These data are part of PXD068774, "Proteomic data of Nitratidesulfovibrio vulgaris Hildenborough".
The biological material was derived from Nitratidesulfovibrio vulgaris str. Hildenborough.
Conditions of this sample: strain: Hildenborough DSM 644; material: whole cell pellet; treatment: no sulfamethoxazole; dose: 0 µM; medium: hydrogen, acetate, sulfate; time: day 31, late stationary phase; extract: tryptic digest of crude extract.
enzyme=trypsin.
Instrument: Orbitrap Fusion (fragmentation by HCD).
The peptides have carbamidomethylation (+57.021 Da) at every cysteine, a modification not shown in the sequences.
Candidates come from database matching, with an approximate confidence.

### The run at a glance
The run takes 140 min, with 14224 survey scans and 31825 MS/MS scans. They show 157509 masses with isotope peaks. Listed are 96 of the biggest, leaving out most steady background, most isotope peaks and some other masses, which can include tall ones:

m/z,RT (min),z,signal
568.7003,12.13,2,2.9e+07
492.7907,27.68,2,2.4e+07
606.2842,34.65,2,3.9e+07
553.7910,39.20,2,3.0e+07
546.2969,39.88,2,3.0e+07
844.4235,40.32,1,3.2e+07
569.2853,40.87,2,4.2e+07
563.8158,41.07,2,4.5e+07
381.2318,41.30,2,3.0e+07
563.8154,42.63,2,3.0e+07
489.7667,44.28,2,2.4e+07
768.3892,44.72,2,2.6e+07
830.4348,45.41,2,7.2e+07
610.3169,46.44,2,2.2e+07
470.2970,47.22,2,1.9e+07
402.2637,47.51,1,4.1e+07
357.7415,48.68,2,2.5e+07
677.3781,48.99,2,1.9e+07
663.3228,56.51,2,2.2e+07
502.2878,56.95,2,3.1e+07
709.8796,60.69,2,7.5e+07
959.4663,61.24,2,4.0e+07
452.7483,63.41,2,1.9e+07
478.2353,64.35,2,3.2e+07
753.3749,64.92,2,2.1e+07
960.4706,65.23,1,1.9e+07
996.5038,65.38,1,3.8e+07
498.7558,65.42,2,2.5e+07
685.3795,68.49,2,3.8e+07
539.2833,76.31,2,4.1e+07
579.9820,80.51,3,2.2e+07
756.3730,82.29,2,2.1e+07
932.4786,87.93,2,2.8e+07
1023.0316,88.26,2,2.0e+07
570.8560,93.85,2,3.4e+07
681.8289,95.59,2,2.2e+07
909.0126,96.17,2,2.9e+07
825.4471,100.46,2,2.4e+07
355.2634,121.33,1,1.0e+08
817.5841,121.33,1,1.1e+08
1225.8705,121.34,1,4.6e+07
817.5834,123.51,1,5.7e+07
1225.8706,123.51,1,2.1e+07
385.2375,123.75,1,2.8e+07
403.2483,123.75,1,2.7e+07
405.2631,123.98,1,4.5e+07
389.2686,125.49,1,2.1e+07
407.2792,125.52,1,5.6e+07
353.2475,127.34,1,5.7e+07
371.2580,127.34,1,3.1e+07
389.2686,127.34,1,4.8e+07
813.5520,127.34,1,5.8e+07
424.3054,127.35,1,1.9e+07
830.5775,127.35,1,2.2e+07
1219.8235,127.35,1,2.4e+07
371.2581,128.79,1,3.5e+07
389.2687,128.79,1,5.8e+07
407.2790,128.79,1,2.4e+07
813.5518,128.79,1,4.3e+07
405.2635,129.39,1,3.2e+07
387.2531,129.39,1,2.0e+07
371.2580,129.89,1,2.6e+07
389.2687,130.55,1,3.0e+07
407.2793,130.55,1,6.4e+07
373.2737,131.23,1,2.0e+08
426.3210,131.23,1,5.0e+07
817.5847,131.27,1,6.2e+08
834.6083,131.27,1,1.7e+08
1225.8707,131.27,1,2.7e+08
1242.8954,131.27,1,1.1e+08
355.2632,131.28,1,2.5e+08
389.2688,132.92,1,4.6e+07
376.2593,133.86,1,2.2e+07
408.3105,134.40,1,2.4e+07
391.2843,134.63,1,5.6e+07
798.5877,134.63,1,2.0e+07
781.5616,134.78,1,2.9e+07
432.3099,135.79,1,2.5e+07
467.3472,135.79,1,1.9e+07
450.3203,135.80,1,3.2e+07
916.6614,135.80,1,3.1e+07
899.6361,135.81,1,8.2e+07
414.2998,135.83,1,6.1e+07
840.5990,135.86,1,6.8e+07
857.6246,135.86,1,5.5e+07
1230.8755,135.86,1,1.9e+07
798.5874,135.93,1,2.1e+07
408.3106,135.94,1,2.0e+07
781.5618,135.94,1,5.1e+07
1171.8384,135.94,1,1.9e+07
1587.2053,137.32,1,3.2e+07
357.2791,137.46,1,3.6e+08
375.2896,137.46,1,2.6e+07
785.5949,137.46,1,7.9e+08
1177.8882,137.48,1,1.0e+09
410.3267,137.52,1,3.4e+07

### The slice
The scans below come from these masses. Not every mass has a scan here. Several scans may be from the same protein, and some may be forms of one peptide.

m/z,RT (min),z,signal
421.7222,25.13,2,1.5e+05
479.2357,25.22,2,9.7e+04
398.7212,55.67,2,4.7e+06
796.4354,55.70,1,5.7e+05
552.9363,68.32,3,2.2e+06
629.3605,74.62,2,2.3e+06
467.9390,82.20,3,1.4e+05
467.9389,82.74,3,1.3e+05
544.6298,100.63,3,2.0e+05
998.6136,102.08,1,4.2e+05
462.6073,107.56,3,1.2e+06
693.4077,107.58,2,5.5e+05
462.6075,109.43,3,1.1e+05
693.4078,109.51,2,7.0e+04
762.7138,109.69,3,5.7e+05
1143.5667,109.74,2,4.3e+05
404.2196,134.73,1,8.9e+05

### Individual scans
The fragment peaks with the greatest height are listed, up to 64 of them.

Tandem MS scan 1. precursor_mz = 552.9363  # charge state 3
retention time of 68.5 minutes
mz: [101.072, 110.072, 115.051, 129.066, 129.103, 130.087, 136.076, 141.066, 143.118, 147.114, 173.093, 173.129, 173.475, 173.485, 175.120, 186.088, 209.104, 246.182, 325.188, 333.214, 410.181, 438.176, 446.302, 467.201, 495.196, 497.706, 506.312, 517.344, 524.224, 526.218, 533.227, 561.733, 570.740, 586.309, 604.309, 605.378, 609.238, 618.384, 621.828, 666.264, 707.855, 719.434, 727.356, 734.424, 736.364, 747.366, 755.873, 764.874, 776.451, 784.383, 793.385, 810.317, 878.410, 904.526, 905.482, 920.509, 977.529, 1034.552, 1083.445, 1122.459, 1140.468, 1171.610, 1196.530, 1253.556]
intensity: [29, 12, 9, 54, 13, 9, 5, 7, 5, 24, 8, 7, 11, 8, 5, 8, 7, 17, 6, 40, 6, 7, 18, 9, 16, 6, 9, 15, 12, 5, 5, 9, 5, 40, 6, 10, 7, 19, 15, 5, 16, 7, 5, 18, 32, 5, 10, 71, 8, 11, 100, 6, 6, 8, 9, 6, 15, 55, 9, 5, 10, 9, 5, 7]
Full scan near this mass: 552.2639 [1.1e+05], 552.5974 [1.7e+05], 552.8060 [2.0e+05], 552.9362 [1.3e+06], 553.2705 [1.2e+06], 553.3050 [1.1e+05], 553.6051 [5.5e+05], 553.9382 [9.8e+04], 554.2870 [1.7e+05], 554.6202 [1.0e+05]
Call: AGGGGDAHGGGSGTTAISVK, 99%
Fragment annotation: 793.385 y19^2 | 764.874 y18^2 | 1034.552 y12 | 129.066 b2 | 333.214 y3 | 586.309 y13^2 | 736.364 y17^2 | 101.072 a2 | 147.114 y1 | 618.384 y6 | 446.302 y4 | 246.182 y2 | 707.855 y16^2 | 977.529 y11 | 621.828 y14^2 | 129.103 y1-H2O | 110.072 imm(H) | 784.383 y19-H2O^2 | 1140.468 b15 | 755.873 y18-H2O^2 | 561.733 b15-H2O^2 | 130.087 y1-NH3 | 115.051 internal-GG | 1171.610 y13 | 186.088 b3 | 173.093 internal-TA | 776.451 y8 | 719.434 y7 | 209.104 internal-AH | 920.509 y10 | 727.356 y17-H2O^2 | 1122.459 b15-H2O | 570.740 b15^2

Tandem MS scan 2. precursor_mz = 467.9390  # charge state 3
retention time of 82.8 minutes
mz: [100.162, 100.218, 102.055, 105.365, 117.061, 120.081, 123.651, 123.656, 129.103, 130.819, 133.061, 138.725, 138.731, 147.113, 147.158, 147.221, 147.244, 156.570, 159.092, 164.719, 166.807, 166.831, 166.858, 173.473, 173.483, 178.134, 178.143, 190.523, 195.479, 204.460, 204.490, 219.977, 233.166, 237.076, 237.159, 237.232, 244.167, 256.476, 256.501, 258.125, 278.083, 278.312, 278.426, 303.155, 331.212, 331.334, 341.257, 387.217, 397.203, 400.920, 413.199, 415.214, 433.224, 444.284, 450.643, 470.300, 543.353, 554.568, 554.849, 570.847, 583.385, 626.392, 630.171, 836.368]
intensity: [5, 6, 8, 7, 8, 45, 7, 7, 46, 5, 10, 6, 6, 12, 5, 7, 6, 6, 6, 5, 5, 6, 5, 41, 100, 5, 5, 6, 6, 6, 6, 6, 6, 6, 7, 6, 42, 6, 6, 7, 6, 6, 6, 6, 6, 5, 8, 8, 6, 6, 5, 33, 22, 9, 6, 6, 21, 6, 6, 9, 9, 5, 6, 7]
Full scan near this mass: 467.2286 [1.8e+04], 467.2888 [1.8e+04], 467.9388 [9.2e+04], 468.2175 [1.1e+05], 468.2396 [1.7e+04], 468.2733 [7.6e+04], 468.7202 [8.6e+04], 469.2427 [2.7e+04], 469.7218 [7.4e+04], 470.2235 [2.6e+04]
Call: KLVELEM[+15.9949]VSLPK, 99%
Fragment annotation: 129.103 y1-H2O | 244.167 y2 | 543.353 y5 | 147.113 y1 | 444.284 y4 | 583.385 b5 | 102.055 imm(E) | 341.257 b3 | 470.300 b4 | 626.392 y6-CH4SO

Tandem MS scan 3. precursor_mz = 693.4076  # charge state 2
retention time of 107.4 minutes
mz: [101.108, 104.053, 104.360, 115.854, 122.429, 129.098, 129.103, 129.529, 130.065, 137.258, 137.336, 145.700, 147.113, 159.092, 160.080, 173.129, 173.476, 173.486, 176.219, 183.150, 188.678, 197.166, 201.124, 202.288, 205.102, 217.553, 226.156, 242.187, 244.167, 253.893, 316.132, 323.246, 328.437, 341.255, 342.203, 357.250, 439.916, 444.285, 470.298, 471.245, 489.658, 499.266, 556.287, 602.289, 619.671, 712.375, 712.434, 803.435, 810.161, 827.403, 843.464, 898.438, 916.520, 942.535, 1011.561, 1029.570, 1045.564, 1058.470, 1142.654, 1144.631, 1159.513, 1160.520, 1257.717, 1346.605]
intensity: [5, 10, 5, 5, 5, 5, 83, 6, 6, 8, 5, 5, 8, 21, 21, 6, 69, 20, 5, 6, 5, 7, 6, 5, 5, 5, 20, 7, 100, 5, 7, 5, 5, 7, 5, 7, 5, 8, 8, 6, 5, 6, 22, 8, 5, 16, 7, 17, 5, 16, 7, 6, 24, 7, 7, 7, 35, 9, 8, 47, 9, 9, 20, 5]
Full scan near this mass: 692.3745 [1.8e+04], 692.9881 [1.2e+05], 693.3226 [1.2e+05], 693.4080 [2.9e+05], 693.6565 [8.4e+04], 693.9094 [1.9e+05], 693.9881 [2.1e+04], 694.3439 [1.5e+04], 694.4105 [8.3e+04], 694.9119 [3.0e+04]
Compared with scan 2, this peptide measures about 15.99 Da lighter. Shared peaks include scan 2's b3, b4, y1, y2 and y4.
Call: KLVELEMVSLPK, 99%
Fragment annotation: 244.167 y2 | 129.103 y1-H2O | 1144.631 y10 | 1045.564 y9 | 916.520 y8 | 1257.717 y11 | 226.156 y2-H2O | 803.435 y7 | 104.053 imm(M) | 1142.654 b10 | 147.113 y1 | 444.285 y4 | 470.298 b4 | 712.434 b6 | 341.255 b3 | 357.250 y3 | 242.187 b2 | 1029.570 b9 | 843.464 b7 | 942.535 b8 | 1011.561 b9-H2O | 173.129 internal-SL-CO | 471.245 internal-VELE | 201.124 internal-SL | 323.246 b3-H2O | 342.203 internal-LVE | 101.108 a1
Apparently also in the isolation window: MTTVEGLWTCADGVGASGHK (3+), giving 499.266 y5 | 556.287 y6 | 712.375 y8 | 827.403 y9 | 898.438 y10 | 1058.470 y11 | 1159.513 y12

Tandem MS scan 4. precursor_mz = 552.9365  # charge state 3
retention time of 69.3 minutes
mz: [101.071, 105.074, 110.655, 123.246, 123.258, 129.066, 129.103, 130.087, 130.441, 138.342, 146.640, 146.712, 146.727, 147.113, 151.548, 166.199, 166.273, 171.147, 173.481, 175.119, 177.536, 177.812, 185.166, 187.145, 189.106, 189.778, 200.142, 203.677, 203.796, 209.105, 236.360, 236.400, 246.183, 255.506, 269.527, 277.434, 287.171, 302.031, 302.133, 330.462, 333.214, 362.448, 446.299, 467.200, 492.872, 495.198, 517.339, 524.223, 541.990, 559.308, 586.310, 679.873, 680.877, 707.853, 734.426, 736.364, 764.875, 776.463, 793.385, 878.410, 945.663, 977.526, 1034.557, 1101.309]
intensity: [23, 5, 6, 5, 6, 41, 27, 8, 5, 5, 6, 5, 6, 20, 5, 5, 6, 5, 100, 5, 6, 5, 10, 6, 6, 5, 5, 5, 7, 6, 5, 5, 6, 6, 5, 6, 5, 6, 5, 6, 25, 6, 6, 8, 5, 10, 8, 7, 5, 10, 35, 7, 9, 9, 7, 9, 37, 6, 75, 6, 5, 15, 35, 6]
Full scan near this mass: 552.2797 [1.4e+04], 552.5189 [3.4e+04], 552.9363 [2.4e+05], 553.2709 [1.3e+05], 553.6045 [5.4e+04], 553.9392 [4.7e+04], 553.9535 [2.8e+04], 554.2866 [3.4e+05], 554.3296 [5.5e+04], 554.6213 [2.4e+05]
Same precursor as scan 1. The peaks in common include scan 1's y4, y11, y12, y13^2, y16^2, y17^2, y18^2 and y19^2.
Call: AGGGGDAHGGGSGTTAISVK, 99%
Fragment annotation: 793.385 y19^2 | 129.066 b2 | 764.875 y18^2 | 1034.557 y12 | 586.310 y13^2 | 129.103 y1-H2O | 333.214 y3 | 101.071 a2 | 147.113 y1 | 977.526 y11 | 707.853 y16^2 | 736.364 y17^2 | 517.339 y5 | 130.087 y1-NH3 | 246.183 y2 | 446.299 y4 | 209.105 internal-AH

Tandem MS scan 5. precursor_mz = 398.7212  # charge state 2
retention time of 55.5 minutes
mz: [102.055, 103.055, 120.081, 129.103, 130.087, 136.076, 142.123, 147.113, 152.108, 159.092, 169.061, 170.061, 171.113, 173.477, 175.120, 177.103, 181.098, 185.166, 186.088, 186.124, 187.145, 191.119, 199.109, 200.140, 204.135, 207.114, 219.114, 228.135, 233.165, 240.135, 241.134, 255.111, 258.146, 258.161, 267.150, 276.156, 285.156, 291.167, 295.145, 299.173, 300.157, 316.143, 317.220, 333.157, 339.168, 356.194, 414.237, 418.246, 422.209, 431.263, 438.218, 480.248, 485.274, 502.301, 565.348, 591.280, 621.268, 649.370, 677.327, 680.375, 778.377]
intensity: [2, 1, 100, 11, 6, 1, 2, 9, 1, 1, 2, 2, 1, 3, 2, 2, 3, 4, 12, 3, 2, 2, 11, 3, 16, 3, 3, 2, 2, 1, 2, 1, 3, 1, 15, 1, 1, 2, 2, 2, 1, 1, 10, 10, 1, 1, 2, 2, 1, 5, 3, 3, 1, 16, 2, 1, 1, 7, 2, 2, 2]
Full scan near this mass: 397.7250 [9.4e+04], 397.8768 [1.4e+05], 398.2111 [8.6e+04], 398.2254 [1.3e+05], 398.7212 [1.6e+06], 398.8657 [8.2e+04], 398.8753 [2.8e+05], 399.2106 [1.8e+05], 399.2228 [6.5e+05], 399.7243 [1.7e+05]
Call: FFANIGK, 99%
Fragment annotation: 120.081 imm(F) | 204.135 y2 | 502.301 y5 | 267.150 a2 | 186.088 internal-AN | 129.103 y1-H2O | 333.157 internal-FAN | 317.220 y3 | 147.113 y1 | 649.370 y6 | 130.087 y1-NH3 | 431.263 y4 | 186.124 y2-H2O | 200.140 internal-NI-CO | 219.114 internal-FA | 295.145 b2 | 414.237 y4-NH3 | 191.119 internal-FA-CO | 228.135 internal-NI | 299.173 internal-ANI | 285.156 internal-NIG | 171.113 internal-IG | 485.274 y5-NH3 | 356.194 internal-ANIG

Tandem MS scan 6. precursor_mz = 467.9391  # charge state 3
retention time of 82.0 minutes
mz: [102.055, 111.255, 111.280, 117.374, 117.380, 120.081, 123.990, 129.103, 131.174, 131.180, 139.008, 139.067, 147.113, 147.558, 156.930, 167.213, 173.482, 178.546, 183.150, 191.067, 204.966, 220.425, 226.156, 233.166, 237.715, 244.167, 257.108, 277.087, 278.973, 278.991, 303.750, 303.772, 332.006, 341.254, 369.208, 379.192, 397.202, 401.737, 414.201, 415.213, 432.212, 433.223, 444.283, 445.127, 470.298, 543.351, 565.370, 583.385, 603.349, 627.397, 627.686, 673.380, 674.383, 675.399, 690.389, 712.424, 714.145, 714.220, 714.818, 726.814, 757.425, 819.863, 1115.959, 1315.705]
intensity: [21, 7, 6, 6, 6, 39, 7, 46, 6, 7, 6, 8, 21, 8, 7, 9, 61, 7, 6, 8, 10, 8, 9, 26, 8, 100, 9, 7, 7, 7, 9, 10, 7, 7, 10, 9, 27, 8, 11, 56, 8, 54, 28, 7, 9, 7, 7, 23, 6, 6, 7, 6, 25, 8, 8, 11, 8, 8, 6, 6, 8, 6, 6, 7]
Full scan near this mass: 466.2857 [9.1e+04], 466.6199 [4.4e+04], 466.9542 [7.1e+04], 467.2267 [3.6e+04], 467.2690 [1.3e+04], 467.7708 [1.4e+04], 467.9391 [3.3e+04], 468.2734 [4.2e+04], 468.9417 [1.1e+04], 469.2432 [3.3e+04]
The same precursor as scan 2. Shared peaks include scan 2's b3, b4, b5, y1, y2, y4 and y5.
Call: KLVELEM[+15.9949]VSLPK, 99%
Fragment annotation: 244.167 y2 | 129.103 y1-H2O | 444.283 y4 | 583.385 b5 | 102.055 imm(E) | 147.113 y1 | 712.424 b6 | 226.156 y2-H2O | 470.298 b4 | 690.389 y6 | 543.351 y5 | 565.370 b5-H2O | 341.254 b3

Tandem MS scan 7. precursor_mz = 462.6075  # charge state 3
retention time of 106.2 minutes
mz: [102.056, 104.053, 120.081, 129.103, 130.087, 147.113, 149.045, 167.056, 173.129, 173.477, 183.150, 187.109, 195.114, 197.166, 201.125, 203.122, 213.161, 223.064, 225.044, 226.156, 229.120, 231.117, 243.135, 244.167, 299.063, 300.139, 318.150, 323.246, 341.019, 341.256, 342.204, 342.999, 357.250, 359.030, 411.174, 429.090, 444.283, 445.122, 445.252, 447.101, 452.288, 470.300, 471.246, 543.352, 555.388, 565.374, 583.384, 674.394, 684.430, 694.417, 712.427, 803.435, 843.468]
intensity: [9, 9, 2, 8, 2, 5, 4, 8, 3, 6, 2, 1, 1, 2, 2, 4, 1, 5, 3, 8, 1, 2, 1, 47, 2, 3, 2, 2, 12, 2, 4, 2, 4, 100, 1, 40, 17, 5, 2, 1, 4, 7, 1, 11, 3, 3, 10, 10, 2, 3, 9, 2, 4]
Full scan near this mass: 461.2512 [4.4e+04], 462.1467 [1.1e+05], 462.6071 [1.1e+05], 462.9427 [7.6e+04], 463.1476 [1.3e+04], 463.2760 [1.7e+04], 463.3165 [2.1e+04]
Same neutral mass as scan 3, in a different charge state. Recurring here: scan 3's b4, b6, b7, y1, y2, y3, y4 and y7.
Call: KLVELEMVSLPK, 99%
Fragment annotation: 244.167 y2 | 444.283 y4 | 543.352 y5 | 674.394 y6 | 583.384 b5 | 102.056 imm(E) | 104.053 imm(M) | 712.427 b6 | 226.156 y2-H2O | 129.103 y1-H2O | 470.300 b4 | 147.113 y1 | 843.468 b7 | 357.250 y3 | 342.204 internal-LVE | 452.288 b4-H2O | 694.417 b6-H2O | 555.388 a5 | 300.139 internal-MVS-H2O | 565.374 b5-H2O | 341.256 b3 | 684.430 a6 | 323.246 b3-H2O | 318.150 internal-MVS | 130.087 y1-NH3 | 803.435 y7 | 471.246 internal-VELE

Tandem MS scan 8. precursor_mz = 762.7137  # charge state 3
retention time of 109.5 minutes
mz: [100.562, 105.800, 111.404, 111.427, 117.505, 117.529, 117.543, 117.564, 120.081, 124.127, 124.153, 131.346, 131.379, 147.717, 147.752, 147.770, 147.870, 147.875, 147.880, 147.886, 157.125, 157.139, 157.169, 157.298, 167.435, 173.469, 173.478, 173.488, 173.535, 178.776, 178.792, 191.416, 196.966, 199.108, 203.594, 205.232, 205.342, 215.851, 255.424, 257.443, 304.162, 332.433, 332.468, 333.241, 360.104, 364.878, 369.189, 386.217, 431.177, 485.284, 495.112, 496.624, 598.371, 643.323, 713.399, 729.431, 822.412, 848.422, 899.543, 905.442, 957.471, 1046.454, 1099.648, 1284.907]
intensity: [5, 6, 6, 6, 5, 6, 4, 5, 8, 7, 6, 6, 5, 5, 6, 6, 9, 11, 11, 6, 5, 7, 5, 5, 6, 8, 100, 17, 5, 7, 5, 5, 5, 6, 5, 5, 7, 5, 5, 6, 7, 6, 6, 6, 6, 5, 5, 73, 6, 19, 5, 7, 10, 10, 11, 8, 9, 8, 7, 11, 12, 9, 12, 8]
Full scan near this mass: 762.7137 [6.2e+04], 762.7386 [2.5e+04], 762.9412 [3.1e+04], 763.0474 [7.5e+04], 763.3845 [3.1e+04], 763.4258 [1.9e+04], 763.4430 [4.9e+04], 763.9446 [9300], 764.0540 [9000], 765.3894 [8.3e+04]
Call: LQGMNVPPMITFDEDLVPGGR, 90%
Fragment annotation: 386.217 y4 | 485.284 y5 | 957.471 y9 | 713.399 y7 | 598.371 y6 | 643.323 b6 | 822.412 y15^2 | 120.081 imm(F) | 360.104 internal-DED | 369.189 y4-NH3

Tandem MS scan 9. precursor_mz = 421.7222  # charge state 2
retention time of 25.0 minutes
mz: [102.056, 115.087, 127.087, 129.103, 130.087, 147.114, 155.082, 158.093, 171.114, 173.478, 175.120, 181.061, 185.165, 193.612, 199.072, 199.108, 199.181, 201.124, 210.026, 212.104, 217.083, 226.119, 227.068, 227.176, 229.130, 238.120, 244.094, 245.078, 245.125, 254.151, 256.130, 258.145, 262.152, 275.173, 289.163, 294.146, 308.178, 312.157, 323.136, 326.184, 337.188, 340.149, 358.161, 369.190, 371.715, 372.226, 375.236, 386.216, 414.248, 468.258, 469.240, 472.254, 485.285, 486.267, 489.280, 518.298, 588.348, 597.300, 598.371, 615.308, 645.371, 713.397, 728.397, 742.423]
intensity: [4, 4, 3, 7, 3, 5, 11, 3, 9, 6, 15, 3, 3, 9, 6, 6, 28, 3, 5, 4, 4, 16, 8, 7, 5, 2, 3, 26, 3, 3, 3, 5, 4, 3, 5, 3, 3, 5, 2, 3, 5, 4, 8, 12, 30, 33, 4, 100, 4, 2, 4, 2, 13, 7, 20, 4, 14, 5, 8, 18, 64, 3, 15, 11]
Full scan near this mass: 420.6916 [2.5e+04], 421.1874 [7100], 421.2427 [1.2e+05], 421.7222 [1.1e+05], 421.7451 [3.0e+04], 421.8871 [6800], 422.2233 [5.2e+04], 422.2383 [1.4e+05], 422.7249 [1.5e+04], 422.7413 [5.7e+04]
Relative to scan 8, the neutral mass is about 1443.69 Da lighter. Shared peaks include scan 8's y4, y5, y6 and y7.
Call: EDLVPGGR, 99%
Fragment annotation: 386.216 y4 | 245.078 b2 | 175.120 y1 | 485.285 y5 | 369.190 y4-NH3 | 193.612 y4^2 | 598.371 y6 | 358.161 b3 | 227.068 b2-H2O | 289.163 y3 | 102.056 a1 | 217.083 a2 | 212.104 internal-PGG | 340.149 b3-H2O | 158.093 y1-NH3 | 254.151 internal-VPG | 713.397 y7 | 468.258 y5-NH3

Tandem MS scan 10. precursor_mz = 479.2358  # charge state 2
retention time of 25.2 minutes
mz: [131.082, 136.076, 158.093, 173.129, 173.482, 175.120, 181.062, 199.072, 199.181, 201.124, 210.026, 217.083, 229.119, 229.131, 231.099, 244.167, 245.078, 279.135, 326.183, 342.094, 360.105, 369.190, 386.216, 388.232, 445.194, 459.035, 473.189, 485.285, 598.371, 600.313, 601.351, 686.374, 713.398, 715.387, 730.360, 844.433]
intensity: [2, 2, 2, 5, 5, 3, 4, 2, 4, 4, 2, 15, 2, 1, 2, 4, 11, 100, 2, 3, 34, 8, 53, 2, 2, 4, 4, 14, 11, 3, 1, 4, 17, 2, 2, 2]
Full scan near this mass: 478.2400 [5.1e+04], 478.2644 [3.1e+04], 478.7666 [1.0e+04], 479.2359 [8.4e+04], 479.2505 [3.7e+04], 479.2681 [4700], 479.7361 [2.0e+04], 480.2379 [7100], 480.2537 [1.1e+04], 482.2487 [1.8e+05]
Relative to scan 9, this peptide measures about 115.03 Da heavier. Shared peaks include scan 9's y1, y4, y5, y6 and y7. Shifted by that mass: scan 9's b2 to 360.105 (b3 here), b3 to 473.189 (b4 here).
Call: DEDLVPGGR, 99%
Fragment annotation: 386.216 y4 | 360.105 b3 | 713.398 y7 | 217.083 a2 | 485.285 y5 | 245.078 b2 | 598.371 y6 | 369.190 y4-NH3 | 473.189 b4 | 201.124 internal-DL-CO | 175.120 y1 | 342.094 b3-H2O | 158.093 y1-NH3 | 445.194 a4 | 229.119 internal-DL

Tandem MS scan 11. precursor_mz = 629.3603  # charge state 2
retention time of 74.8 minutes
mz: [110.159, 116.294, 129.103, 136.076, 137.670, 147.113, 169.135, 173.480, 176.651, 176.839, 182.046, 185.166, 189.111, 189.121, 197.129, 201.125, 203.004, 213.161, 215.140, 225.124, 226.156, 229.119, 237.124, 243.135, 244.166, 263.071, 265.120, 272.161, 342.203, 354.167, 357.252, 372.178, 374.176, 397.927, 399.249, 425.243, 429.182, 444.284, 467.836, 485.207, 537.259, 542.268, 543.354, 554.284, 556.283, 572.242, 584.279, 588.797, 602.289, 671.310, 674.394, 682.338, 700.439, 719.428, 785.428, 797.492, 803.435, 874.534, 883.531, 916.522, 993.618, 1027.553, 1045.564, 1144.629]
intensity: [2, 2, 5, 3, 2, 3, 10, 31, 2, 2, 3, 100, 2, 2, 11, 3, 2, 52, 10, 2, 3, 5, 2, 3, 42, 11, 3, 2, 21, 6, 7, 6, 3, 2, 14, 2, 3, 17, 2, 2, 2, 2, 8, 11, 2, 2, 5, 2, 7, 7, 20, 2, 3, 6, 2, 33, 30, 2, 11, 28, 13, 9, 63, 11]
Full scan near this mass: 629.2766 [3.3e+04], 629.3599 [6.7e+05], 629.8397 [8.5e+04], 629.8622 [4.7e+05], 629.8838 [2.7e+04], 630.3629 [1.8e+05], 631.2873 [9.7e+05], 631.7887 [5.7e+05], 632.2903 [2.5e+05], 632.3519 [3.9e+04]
Relative to scan 3, this peptide measures about 128.09 Da lighter. The peaks in common include that scan's y1, y2, y3, y4, y7, y8, y9 and y10. Moved by the same mass: scan 3's b3 to 213.161 (b2 here), b4 to 342.203 (b3 here).
Call: LVELEMVSLPK, 99%
Fragment annotation: 185.166 a2 | 1045.564 y9 | 213.161 b2 | 244.166 y2 | 803.435 y7 | 916.522 y8 | 342.203 b3 | 674.394 y6 | 444.284 y4 | 1144.629 y10 | 215.140 internal-EL-CO | 1027.553 y9-H2O | 543.354 y5 | 357.252 y3 | 372.178 internal-ELE | 354.167 internal-ELE-H2O | 229.119 internal-VE | 129.103 y1-H2O | 374.176 internal-LEM | 226.156 y2-H2O | 201.125 internal-SL | 147.113 y1 | 243.135 internal-EL | 225.124 internal-EL-H2O | 785.428 y7-H2O

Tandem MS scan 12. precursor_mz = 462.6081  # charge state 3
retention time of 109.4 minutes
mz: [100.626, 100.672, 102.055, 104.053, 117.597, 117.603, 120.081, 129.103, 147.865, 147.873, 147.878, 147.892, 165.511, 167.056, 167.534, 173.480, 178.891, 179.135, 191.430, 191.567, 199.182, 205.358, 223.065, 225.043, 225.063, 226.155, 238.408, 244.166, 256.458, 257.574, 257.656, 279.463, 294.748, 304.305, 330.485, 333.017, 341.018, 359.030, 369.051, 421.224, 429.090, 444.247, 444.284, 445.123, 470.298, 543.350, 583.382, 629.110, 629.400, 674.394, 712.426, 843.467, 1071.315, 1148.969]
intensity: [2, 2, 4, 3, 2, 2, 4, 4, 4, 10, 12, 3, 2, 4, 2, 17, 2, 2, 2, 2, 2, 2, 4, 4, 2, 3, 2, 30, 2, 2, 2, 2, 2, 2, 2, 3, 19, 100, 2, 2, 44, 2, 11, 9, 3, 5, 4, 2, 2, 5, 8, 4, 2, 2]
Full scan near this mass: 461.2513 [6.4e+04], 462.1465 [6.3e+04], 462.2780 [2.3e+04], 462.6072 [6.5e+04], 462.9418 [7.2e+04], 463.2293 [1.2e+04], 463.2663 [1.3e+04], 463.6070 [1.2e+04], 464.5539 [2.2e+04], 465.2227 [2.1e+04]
Same precursor as scan 7, but 3 min later. Shared peaks include that scan's b4, b5, b6, b7, y2, y4, y5 and y6.
Call: KLVELEMVSLPK, 99%
Fragment annotation: 244.166 y2 | 444.284 y4 | 712.426 b6 | 543.350 y5 | 674.394 y6 | 583.382 b5 | 102.055 imm(E) | 129.103 y1-H2O | 843.467 b7 | 470.298 b4 | 226.155 y2-H2O | 104.053 imm(M)

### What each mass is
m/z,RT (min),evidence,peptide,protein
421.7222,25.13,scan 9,EDLVPGGR,Probable membrane transporter protein (Q72FT1)
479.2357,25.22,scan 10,DEDLVPGGR,Probable membrane transporter protein (Q72FT1)
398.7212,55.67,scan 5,FFANIGK,Probable membrane transporter protein (Q72FT1)
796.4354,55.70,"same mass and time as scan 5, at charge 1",FFANIGK,Probable membrane transporter protein (Q72FT1)
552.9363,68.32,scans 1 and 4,AGGGGDAHGGGSGTTAISVK,Probable membrane transporter protein (Q72FT1)
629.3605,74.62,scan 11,LVELEMVSLPK,Probable membrane transporter protein (Q72FT1)
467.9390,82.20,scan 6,KLVELEM[+15.9949]VSLPK,Probable membrane transporter protein (Q72FT1)
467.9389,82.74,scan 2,KLVELEM[+15.9949]VSLPK,Probable membrane transporter protein (Q72FT1)
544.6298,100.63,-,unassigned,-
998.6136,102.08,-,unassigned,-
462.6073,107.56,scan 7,KLVELEMVSLPK,Probable membrane transporter protein (Q72FT1)
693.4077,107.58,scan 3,KLVELEMVSLPK,Probable membrane transporter protein (Q72FT1)
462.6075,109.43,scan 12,KLVELEMVSLPK,Probable membrane transporter protein (Q72FT1)
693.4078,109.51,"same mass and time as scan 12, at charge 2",KLVELEMVSLPK,Probable membrane transporter protein (Q72FT1)
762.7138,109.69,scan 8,LQGMNVPPMITFDEDLVPGGR,Probable membrane transporter protein (Q72FT1)
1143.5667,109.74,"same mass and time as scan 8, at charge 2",LQGMNVPPMITFDEDLVPGGR,Probable membrane transporter protein (Q72FT1)
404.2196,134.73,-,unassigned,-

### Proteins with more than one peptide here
- Scans 1, 2, 3, 4, 5, 6, 7, 8, 9, 10, 11 and 12: 7 peptides of Probable membrane transporter protein (DVU_0132, Q72FT1). These scans cover residues 160-200, 323-334 and 363-369 of its 374 residues.